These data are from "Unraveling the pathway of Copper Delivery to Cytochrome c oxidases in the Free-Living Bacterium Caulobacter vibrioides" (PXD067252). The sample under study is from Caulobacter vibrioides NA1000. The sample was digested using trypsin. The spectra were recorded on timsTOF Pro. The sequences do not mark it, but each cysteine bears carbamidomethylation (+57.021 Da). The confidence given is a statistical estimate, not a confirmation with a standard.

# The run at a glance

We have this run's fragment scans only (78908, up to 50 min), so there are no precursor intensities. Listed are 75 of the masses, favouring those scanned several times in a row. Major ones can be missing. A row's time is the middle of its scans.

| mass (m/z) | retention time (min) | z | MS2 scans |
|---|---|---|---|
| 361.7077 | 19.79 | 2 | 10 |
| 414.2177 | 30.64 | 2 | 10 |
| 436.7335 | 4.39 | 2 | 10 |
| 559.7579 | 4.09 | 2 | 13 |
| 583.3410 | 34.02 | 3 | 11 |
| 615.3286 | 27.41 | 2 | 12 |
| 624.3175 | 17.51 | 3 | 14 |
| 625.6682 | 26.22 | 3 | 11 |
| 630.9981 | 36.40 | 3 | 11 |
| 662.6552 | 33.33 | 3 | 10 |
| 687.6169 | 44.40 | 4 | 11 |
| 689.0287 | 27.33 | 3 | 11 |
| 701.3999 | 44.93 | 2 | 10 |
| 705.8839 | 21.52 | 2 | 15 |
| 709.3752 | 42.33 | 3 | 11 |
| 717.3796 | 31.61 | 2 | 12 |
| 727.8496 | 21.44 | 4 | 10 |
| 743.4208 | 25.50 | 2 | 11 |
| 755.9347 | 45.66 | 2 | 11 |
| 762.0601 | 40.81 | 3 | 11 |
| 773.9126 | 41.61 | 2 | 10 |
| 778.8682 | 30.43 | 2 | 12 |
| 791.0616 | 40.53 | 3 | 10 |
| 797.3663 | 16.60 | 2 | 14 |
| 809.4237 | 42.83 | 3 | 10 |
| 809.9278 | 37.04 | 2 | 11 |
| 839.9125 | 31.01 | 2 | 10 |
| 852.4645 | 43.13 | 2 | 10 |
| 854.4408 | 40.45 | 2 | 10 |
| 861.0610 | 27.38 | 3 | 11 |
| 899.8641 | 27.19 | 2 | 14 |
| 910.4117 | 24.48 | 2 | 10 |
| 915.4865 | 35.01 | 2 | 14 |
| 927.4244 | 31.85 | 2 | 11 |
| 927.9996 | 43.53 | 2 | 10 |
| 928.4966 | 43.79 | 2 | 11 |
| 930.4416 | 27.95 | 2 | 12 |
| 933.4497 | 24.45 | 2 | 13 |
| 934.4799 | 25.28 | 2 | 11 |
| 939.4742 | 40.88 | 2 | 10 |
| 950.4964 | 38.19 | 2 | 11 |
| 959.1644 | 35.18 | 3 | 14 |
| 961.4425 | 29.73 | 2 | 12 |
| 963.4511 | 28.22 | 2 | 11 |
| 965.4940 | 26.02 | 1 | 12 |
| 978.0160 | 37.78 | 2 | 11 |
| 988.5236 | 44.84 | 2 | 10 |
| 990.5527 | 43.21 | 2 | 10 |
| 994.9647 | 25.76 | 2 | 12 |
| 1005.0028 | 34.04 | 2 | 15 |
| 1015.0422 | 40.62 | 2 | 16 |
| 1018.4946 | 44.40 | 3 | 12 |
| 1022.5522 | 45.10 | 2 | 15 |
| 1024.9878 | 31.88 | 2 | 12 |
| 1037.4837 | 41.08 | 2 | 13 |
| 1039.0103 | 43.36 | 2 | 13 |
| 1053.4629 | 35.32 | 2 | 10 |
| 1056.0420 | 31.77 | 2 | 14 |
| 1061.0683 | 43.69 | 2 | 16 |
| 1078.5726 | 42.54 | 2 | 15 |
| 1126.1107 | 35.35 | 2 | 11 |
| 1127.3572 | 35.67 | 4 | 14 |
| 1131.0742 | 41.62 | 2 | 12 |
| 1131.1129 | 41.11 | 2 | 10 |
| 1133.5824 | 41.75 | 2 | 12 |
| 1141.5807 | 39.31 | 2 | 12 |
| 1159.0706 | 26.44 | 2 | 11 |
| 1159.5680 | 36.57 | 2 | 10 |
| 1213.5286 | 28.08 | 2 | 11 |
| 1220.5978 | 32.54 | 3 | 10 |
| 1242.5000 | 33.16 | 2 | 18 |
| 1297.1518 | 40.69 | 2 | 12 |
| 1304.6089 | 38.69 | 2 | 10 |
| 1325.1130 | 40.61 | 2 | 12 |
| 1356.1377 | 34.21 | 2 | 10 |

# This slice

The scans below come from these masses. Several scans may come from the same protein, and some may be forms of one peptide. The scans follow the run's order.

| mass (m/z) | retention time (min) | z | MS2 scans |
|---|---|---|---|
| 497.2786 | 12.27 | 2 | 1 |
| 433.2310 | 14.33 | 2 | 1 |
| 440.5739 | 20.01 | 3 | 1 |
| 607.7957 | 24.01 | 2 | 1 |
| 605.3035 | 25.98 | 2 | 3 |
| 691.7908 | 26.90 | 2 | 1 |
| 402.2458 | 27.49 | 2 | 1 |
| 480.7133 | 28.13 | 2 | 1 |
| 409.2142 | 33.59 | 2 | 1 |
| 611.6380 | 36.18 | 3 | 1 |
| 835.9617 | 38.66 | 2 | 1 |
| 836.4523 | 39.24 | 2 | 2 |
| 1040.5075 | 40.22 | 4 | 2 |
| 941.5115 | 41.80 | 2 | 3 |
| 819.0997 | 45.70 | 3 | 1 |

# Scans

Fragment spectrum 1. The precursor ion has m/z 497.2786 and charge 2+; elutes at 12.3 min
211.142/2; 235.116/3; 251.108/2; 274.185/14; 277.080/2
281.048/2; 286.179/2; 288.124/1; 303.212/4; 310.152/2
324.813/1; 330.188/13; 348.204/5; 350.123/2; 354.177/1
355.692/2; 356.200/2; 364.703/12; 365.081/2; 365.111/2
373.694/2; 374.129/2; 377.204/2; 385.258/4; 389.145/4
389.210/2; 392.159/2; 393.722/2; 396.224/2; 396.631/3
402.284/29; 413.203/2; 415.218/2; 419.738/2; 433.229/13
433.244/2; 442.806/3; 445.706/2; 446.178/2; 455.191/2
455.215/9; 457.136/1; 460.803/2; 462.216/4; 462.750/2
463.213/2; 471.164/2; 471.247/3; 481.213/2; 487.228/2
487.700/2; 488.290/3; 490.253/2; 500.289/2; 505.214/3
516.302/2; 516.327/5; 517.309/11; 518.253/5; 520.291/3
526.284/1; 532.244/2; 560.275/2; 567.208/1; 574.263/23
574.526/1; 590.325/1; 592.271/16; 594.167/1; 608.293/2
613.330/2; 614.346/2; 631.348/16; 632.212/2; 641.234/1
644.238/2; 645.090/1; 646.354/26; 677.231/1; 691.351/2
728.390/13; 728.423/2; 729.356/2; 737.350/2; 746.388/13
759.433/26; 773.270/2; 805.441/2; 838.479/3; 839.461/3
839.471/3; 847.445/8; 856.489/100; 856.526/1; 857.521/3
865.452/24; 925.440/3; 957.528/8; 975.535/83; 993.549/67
Identified fragments: [(211.142, "internal PI"), (235.116, "b2"), (303.212, "y2"), (330.188, "b3-H2O"), (348.204, "b3"), (385.258, "y3-NH3"), (402.284, "y3"), (415.218, "b7-H2O^2"), (419.738, "y7-H2O^2"), (455.215, "internal PIED"), (500.289, "y4-NH3"), (517.309, "y4"), (574.263, "b5-H2O"), (592.271, "b5"), (646.354, "y5"), (691.351, "b6"), (759.433, "y6"), (838.479, "y7-H2O"), (839.461, "y7-NH3"), (847.445, "b7"), (856.489, "y7"), (993.549, "parent")]
Potential peptides:
#1 HPIEDVRK (confidence 99%)

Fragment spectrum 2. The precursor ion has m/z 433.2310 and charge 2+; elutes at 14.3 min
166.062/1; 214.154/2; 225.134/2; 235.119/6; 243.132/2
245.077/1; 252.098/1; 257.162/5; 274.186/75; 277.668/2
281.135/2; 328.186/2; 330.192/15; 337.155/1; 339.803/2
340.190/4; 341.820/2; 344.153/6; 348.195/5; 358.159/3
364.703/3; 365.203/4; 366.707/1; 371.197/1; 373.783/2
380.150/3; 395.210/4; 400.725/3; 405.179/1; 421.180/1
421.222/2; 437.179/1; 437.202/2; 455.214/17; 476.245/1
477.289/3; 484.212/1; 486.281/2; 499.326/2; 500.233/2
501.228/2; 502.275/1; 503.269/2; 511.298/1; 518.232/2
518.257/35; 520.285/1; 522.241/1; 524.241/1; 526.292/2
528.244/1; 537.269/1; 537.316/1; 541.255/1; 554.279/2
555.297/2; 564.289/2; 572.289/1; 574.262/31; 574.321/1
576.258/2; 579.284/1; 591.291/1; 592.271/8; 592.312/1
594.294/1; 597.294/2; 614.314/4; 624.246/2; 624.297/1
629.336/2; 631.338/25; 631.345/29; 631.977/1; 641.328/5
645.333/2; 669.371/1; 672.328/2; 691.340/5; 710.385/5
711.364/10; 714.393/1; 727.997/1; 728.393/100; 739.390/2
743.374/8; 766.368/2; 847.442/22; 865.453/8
Relative to scan 1, the neutral mass is about 128.10 Da lighter. The peaks in common include that scan's b2, b5 and b6. Shifted by that mass: scan 1's y3 to 274.186 (y2 here), y5 to 518.257 (y4 here), y6 to 631.338 (y5 here), y7 to 728.393 (y6 here).
Identified fragments: [(235.119, "b2"), (243.132, "internal IE"), (245.077, "internal ED"), (257.162, "y2-NH3"), (274.186, "y2"), (330.192, "b3-H2O"), (358.159, "internal IED"), (364.703, "y6^2"), (455.214, "internal PIED"), (501.228, "y4-NH3"), (518.257, "y4"), (554.279, "internal PIEDV"), (574.262, "b5-H2O"), (592.271, "b5"), (614.314, "y5-NH3"), (631.338, "y5"), (691.340, "b6"), (710.385, "y6-H2O"), (711.364, "y6-NH3"), (728.393, "y6"), (865.453, "parent")]
Potential peptides:
#1 HPIEDVR (confidence 99%)

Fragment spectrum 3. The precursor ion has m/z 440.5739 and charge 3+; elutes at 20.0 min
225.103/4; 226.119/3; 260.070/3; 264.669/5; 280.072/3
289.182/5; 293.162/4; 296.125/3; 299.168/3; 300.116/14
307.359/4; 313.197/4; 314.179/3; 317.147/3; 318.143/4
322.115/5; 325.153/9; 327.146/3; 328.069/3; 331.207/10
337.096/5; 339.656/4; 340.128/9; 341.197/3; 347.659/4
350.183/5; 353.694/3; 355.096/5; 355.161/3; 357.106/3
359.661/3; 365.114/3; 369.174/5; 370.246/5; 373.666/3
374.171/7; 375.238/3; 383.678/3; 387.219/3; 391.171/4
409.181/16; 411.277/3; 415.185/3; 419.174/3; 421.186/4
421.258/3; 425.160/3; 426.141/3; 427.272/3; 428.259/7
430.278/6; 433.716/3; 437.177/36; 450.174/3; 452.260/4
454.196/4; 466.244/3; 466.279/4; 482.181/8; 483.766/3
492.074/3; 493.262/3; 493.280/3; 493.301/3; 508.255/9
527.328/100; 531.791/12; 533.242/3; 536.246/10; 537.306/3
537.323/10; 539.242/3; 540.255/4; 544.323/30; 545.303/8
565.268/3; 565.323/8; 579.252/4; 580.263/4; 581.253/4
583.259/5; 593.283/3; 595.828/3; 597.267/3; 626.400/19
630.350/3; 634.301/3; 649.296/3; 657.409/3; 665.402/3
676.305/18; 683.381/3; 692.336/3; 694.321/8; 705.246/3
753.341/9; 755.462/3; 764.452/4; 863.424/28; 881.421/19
Identified fragments: [(300.116, "internal PSD"), (313.197, "y3-H2O"), (314.179, "y3-NH3"), (331.207, "y3"), (347.659, "b6^2"), (430.278, "y4"), (437.177, "internal PSDH"), (527.328, "y5"), (531.791, "y10^2"), (536.246, "internal PSDHV"), (539.242, "b5-H2O"), (595.828, "y11^2"), (626.400, "y6"), (676.305, "b6-H2O"), (694.321, "b6")]
Potential peptides:
#1 EKPSDHVPVVGR (confidence 99%)

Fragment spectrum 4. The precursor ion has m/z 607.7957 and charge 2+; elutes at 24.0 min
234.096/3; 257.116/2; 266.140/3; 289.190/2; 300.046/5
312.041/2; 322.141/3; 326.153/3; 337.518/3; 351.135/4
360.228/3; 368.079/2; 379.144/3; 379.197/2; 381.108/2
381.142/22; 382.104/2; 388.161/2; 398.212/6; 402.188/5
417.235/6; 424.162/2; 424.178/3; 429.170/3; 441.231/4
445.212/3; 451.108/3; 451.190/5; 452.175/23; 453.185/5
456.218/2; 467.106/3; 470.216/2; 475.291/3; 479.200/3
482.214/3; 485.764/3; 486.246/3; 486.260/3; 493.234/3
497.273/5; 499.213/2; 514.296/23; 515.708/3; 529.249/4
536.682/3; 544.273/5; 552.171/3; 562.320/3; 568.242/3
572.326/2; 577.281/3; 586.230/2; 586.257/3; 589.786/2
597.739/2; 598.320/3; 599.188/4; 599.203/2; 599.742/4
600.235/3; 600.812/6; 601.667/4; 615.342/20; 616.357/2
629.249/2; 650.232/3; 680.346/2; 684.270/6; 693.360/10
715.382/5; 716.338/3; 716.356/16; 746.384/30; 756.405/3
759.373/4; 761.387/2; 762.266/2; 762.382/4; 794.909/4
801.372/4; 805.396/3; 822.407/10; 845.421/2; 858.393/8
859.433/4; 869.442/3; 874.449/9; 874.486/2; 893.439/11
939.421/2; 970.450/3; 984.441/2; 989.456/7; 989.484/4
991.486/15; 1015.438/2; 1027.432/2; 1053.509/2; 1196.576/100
Identified fragments: [(381.142, "b4-NH3"), (441.231, "internal TPIE"), (451.190, "b5-H2O"), (452.175, "b5-NH3"), (497.273, "y4-NH3"), (514.296, "y4"), (598.320, "y5-NH3"), (600.235, "b6"), (615.342, "y5"), (684.270, "b7-NH3"), (746.384, "y6"), (874.449, "y8"), (989.484, "y9")]
Potential peptides:
#1 QPDGAMTPIER (confidence 99%)

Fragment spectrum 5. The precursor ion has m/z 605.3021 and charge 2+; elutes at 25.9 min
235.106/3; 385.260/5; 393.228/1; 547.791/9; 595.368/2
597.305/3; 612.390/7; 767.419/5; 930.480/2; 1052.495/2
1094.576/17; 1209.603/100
Identified fragments: [(235.106, "a2"), (385.260, "y3"), (547.791, "y9^2"), (595.368, "y5-NH3"), (612.390, "y5"), (767.419, "y7-NH3"), (930.480, "y8-NH3"), (1094.576, "y9"), (1209.603, "parent")]
Potential peptides:
#1 DFYGDARPIR (confidence 90%)

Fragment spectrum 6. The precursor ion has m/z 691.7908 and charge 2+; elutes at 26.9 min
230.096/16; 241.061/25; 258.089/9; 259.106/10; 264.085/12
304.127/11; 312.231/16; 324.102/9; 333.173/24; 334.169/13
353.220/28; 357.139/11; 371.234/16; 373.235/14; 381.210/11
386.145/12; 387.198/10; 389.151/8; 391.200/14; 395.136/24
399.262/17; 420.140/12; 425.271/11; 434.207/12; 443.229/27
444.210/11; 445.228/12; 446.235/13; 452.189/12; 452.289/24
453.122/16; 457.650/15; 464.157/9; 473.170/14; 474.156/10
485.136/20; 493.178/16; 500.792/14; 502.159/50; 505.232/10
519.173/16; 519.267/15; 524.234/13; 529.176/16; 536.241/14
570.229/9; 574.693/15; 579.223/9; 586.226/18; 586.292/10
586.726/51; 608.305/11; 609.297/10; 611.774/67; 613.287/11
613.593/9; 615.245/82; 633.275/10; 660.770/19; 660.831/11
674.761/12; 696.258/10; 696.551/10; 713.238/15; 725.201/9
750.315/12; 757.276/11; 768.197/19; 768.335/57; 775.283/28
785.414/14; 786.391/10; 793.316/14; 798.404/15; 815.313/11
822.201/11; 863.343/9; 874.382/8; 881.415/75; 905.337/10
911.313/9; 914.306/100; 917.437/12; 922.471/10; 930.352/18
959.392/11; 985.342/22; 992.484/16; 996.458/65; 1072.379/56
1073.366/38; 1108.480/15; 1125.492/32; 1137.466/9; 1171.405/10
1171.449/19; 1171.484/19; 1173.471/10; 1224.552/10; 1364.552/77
Identified fragments: [(230.096, "a2"), (258.089, "b2"), (333.173, "y3"), (389.151, "internal DLC"), (443.229, "y4-H2O"), (444.210, "y4-NH3"), (502.159, "b4"), (608.305, "y5"), (611.774, "y10^2"), (615.245, "b5"), (750.315, "y6-H2O"), (757.276, "b6-H2O"), (768.335, "y6"), (775.283, "b6"), (881.415, "y7"), (996.458, "y8"), (1108.480, "y9-NH3"), (1125.492, "y9")]
Potential peptides:
#1 CPEDLCFQGEK (confidence 99%)

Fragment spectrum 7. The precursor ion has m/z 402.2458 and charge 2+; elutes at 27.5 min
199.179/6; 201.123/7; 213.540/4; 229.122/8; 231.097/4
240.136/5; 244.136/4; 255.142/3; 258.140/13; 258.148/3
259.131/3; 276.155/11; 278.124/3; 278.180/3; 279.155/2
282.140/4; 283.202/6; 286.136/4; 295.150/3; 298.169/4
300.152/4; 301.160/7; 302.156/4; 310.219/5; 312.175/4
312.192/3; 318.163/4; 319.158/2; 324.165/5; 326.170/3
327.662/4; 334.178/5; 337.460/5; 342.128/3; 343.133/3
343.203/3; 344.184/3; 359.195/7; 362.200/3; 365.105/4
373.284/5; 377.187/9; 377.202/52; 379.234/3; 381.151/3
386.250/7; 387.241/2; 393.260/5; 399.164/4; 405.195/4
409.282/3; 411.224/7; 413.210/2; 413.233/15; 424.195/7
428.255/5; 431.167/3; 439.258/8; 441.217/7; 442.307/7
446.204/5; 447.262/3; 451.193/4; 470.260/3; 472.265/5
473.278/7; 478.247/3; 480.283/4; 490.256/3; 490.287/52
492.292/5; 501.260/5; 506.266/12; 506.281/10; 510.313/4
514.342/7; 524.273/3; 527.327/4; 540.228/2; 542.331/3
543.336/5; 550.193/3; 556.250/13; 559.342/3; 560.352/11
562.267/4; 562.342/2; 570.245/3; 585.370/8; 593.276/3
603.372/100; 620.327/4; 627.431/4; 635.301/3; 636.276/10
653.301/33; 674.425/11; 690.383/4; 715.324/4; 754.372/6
Identified fragments: [(201.123, "b2"), (258.148, "y2-H2O"), (259.131, "y2-NH3"), (276.155, "y2"), (326.170, "internal LTE-H2O"), (344.184, "internal LTE"), (359.195, "y3-H2O"), (377.202, "y3"), (409.282, "b4-H2O"), (490.287, "y4"), (603.372, "y5")]
Potential peptides:
#1 SLILTEK (confidence 98%)

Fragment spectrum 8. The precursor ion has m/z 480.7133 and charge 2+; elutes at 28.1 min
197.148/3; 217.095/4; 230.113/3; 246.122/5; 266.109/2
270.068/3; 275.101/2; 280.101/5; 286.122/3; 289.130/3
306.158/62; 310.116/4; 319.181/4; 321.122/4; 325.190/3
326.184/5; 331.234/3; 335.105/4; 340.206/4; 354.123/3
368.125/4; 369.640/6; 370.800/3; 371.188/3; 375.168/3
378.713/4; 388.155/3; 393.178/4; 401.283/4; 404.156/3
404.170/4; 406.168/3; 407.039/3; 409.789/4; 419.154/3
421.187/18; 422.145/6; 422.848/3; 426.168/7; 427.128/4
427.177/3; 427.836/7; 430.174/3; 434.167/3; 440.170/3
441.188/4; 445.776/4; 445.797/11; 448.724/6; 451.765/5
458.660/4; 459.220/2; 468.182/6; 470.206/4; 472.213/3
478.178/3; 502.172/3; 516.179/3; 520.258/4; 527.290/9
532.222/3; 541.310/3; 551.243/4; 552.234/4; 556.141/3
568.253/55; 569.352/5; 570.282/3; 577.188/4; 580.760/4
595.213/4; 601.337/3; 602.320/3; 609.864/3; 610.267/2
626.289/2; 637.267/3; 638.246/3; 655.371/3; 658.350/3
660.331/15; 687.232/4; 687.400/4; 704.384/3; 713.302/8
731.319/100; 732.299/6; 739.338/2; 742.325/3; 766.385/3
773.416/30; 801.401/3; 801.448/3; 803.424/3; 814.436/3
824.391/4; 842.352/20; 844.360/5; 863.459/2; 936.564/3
Identified fragments: [(230.113, "b2"), (289.130, "y2-NH3"), (306.158, "y2"), (375.168, "b3-H2O"), (393.178, "b3"), (404.156, "y3-NH3"), (421.187, "y3"), (426.168, "internal YFD"), (568.253, "y4"), (637.267, "b5-H2O"), (638.246, "b5-NH3"), (713.302, "y5-H2O"), (731.319, "y5"), (842.352, "y6-NH3")]
Potential peptides:
#1 TQYFDMR (confidence 95%)

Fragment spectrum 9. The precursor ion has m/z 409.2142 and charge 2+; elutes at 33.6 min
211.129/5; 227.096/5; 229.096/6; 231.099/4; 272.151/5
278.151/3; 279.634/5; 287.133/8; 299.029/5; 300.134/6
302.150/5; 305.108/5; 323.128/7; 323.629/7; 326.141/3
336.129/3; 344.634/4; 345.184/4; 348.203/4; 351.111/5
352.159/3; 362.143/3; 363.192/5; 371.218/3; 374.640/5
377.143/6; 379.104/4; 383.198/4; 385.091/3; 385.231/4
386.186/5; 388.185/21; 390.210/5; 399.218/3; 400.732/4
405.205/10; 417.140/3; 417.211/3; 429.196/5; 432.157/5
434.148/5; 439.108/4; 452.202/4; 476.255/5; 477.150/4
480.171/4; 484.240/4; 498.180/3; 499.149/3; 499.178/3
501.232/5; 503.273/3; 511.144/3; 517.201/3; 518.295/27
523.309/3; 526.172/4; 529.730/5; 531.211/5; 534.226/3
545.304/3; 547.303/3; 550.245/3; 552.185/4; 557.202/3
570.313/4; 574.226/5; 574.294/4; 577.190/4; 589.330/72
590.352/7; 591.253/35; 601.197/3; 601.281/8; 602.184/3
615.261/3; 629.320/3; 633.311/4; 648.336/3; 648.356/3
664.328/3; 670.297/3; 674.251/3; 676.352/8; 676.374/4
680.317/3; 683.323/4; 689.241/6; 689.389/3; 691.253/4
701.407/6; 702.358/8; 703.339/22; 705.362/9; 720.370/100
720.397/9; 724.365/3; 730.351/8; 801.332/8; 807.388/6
Identified fragments: no ion series assigned
Potential peptides: unidentified

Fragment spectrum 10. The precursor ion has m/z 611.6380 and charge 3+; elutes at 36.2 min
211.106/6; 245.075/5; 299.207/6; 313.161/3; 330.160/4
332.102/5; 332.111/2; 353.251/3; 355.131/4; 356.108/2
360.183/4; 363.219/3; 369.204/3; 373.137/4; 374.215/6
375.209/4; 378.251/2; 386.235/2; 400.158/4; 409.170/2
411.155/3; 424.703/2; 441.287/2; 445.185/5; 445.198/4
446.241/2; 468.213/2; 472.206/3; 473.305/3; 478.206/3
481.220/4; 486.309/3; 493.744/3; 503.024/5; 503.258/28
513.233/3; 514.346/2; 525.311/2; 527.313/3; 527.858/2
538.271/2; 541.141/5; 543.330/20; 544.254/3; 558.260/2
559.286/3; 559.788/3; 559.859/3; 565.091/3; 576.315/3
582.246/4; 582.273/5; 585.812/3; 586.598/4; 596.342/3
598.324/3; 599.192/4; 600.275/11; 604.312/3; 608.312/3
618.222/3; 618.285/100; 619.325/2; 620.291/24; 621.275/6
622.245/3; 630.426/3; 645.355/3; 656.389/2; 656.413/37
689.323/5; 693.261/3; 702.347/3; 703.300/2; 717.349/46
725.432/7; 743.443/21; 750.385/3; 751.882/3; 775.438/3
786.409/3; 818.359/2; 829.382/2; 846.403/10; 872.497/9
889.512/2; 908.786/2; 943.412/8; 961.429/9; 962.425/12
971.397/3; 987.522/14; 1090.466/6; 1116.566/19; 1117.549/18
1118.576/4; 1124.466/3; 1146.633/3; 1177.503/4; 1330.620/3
Identified fragments: [(245.075, "internal ED"), (299.207, "b3"), (332.111, "internal SED"), (363.219, "b7-H2O^2"), (373.137, "internal DEQ"), (374.215, "y3"), (378.251, "b4-H2O"), (472.206, "y8-H2O^2"), (481.220, "y8^2"), (503.258, "y4"), (525.311, "b5-H2O"), (543.330, "b5"), (600.275, "y5-H2O"), (608.312, "b11^2"), (618.285, "y5"), (656.413, "b6"), (717.349, "y6"), (725.432, "b7-H2O"), (743.443, "b7"), (829.382, "y7-NH3"), (846.403, "y7"), (872.497, "b8"), (943.412, "y8-H2O"), (961.429, "y8"), (987.522, "b9"), (1090.466, "y9"), (1116.566, "b10"), (1177.503, "y10")]
Potential peptides:
#1 KGLPFLSEDEVDEQAR (confidence 99%)

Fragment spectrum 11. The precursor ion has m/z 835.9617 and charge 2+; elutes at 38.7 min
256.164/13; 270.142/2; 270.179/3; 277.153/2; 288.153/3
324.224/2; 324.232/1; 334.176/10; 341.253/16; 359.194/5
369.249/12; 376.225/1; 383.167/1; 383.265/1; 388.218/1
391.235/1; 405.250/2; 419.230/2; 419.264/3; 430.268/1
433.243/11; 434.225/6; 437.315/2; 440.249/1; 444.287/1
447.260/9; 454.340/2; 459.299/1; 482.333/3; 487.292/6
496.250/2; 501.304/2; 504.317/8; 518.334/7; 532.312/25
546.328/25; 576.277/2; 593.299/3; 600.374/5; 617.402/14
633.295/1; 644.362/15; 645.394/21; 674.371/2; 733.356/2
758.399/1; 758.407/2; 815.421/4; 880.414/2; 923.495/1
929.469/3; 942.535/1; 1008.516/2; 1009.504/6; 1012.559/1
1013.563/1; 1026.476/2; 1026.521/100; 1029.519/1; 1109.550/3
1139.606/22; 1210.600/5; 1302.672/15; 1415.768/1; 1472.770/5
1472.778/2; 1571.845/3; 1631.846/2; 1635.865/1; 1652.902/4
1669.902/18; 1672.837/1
Identified fragments: [(256.164, "b3"), (270.179, "internal VGI"), (277.153, "internal IY"), (334.176, "internal GIY"), (341.253, "a4"), (359.194, "y3-H2O"), (369.249, "b4"), (383.167, "internal PNGN"), (433.243, "internal VGIY"), (434.225, "y4"), (447.260, "internal GIYL"), (487.292, "internal IYLP"), (504.317, "a5"), (532.312, "b5"), (617.402, "a6"), (644.362, "y6"), (645.394, "b6"), (758.407, "y7"), (815.421, "y8"), (929.469, "y9"), (1008.516, "y10-H2O"), (1009.504, "y10-NH3"), (1026.521, "y10"), (1139.606, "y11"), (1302.672, "y12"), (1415.768, "y13"), (1472.778, "y14"), (1571.845, "y15")]
Potential peptides:
#1 VVGIYLPNGNPIGTEK (confidence 99%)

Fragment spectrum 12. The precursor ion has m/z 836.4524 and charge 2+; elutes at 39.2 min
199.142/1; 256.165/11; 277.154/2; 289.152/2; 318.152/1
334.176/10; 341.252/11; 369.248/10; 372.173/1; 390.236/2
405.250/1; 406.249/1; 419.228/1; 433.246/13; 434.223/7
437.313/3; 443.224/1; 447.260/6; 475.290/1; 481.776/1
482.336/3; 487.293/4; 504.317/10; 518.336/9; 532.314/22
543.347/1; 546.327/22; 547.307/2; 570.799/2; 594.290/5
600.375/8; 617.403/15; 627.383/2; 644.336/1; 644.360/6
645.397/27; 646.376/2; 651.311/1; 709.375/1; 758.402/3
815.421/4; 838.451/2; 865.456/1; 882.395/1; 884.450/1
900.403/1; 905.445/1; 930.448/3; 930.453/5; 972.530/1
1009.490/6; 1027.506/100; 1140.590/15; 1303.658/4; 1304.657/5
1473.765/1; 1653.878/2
Against scan 11, the neutral mass is about 0.98 Da heavier. Shared peaks include scan 11's b3, b4, b5, b6, y4, y6, y7 and y8. Shifted by that mass: scan 11's y9 to 930.453, y10 to 1027.506, y11 to 1140.590, y12 to 1303.658, y14 to 1473.765.
Identified fragments: [(199.142, "b2"), (256.165, "b3"), (277.154, "internal IY"), (334.176, "internal GIY"), (341.252, "a4"), (369.248, "b4"), (390.236, "internal IYL"), (433.246, "internal VGIY"), (434.223, "y4"), (447.260, "internal GIYL"), (487.293, "internal IYLP"), (504.317, "a5"), (532.314, "b5"), (547.307, "y5"), (570.799, "y11^2"), (594.290, "internal PN[+0.9840]GNPI"), (617.403, "a6"), (627.383, "b6-H2O"), (644.360, "y6"), (645.397, "b6"), (758.402, "y7"), (815.421, "y8"), (930.453, "y9"), (1009.490, "y10-H2O"), (1027.506, "y10"), (1140.590, "y11"), (1303.658, "y12"), (1304.657, "y12+i"), (1473.765, "y14")]
Potential peptides:
#1 VVGIYLPN[+0.9840]GNPIGTEK (confidence 99%)

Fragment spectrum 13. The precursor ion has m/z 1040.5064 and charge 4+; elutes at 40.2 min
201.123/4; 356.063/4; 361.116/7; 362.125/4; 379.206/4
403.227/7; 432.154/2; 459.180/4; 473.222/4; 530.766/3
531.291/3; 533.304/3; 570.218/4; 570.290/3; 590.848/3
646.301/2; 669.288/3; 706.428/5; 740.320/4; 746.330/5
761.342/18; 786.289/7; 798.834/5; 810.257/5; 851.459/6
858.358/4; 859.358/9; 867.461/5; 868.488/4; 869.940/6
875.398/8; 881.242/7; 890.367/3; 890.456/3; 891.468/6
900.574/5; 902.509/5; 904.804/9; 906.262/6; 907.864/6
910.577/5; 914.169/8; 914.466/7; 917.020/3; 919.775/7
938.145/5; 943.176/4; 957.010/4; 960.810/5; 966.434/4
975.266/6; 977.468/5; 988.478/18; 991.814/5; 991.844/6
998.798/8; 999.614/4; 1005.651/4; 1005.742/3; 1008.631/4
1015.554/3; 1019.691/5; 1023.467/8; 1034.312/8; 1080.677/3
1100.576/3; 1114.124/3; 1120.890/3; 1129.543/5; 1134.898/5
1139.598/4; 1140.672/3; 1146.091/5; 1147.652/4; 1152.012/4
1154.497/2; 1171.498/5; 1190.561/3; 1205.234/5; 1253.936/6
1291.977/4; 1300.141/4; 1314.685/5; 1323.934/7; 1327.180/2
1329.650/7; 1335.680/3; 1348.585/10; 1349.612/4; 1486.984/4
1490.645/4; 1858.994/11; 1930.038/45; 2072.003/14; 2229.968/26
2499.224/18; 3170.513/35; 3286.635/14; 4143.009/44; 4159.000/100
Identified fragments: [(361.116, "internal ACE"), (379.206, "b4"), (403.227, "y3"), (432.154, "internal DAMN"), (531.291, "y4"), (570.218, "internal PGDGDQ"), (706.428, "b7"), (761.342, "y6"), (858.358, "y7-NH3"), (875.398, "y7"), (890.456, "b27^3"), (957.010, "b19-NH3^2"), (988.478, "y8"), (1348.585, "y11"), (1490.645, "y13"), (1858.994, "b18"), (1930.038, "b19"), (2229.968, "y21"), (2499.224, "b25"), (4159.000, "parent")]
Potential peptides:
#1 GHIAILTLNRPDAMNALGAPGDGDQVAAACEAINDDQDIR (confidence 90%)

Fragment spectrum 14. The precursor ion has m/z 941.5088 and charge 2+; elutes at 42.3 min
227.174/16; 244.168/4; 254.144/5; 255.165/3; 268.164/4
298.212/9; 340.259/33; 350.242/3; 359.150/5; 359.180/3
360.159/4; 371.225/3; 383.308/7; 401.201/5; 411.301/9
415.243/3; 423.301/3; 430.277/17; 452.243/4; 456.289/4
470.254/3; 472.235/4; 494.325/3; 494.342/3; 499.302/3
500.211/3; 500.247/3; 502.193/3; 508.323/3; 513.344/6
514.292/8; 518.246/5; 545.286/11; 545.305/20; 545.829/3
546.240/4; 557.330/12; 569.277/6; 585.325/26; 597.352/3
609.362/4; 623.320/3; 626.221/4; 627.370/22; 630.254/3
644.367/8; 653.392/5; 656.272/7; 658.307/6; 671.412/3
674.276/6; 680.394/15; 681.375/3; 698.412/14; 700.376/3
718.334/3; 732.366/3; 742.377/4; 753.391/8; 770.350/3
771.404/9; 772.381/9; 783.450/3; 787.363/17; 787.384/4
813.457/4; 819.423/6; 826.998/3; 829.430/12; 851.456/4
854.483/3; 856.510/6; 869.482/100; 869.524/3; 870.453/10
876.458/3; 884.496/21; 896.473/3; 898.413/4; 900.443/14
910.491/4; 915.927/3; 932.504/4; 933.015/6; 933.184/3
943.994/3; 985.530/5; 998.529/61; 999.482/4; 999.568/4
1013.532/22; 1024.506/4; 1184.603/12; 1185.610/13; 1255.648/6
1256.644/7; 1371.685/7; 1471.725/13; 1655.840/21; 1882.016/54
Identified fragments: no ion series assigned
Potential peptides: unidentified
Part of the spectrum fits: ILLATDAWEPQVNGVVR, charge 2, m/z 941.02; its peaks: b2 227.174, b3 340.259, y4 430.277, b6 627.370, b7 698.412, b9 1013.532

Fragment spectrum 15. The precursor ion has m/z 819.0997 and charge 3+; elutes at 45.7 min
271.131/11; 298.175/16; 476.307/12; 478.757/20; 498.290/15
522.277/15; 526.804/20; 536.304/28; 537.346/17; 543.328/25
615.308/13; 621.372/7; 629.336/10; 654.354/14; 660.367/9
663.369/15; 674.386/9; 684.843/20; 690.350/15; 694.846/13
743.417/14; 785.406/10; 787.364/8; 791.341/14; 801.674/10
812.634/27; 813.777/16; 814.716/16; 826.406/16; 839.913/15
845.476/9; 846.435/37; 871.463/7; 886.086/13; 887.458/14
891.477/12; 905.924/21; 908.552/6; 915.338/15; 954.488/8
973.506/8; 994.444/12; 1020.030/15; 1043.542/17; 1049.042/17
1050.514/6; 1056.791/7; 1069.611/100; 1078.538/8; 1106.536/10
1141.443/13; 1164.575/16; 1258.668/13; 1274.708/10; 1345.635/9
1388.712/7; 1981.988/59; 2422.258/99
Identified fragments: [(298.175, "internal PLS"), (498.290, "b5"), (629.336, "b6"), (654.354, "y12-H2O^2"), (663.369, "y12^2"), (674.386, "y6"), (954.488, "b9-H2O"), (1020.030, "y19-H2O^2"), (1043.542, "b10"), (1069.611, "y10"), (1981.988, "b19")]
Potential peptides:
#1 TPLSVMLTEASQQPGQLAEVVTR (confidence 90%)

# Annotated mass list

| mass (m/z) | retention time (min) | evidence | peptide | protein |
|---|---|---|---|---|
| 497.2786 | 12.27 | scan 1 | HPIEDVRK | Exodeoxyribonuclease III (A0A0H3C856) |
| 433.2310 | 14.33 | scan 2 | HPIEDVR | Exodeoxyribonuclease III (A0A0H3C856) |
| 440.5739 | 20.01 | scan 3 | EKPSDHVPVVGR | Exodeoxyribonuclease III (A0A0H3C856) |
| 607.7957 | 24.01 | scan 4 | QPDGAMTPIER | histidine kinase (A0A0H3CAV5) |
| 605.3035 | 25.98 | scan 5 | DFYGDARPIR | Beta/gamma crystallin family protein (A0A0H3C5H4) |
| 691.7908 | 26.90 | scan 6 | CPEDLCFQGEK | histidine kinase (A0A0H3CAV5) |
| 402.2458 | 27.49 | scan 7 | SLILTEK | 3-hydroxybutyryl-CoA dehydratase (A0A0H3CCN9) |
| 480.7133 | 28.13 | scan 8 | TQYFDMR | histidine kinase (A0A0H3CAV5) |
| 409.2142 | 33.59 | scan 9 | not assigned | - |
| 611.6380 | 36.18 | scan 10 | KGLPFLSEDEVDEQAR | Exodeoxyribonuclease III (A0A0H3C856) |
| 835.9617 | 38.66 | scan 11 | VVGIYLPNGNPIGTEK | Exodeoxyribonuclease III (A0A0H3C856) |
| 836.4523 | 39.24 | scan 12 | VVGIYLPN[+0.9840]GNPIGTEK | Exodeoxyribonuclease III (A0A0H3C856) |
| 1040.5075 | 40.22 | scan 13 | GHIAILTLNRPDAMNALGAPGDGDQVAAACEAINDDQDIR | 3-hydroxybutyryl-CoA dehydratase (A0A0H3CCN9) |
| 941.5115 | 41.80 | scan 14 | not assigned | - |
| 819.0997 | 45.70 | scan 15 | TPLSVMLTEASQQPGQLAEVVTR | histidine kinase (A0A0H3CAV5) |

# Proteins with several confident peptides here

- Scans 1, 2, 3, 10, 11 and 12: 5 peptides of Exodeoxyribonuclease III (CCNA_02090, A0A0H3C856). These scans cover residues 71-93, 107-122 and 248-259 of its 262 residues.
- Scans 4, 6, 8 and 15: 4 peptides of histidine kinase (CCNA_02853, A0A0H3CAV5). These scans cover residues 93-103, 129-135, 266-288 and 349-359 of its 465 residues.
- Scans 7 and 13: 2 peptides of 3-hydroxybutyryl-CoA dehydratase (CCNA_02658, A0A0H3CCN9). These scans cover residues 2-8 and 10-49 of its 265 residues.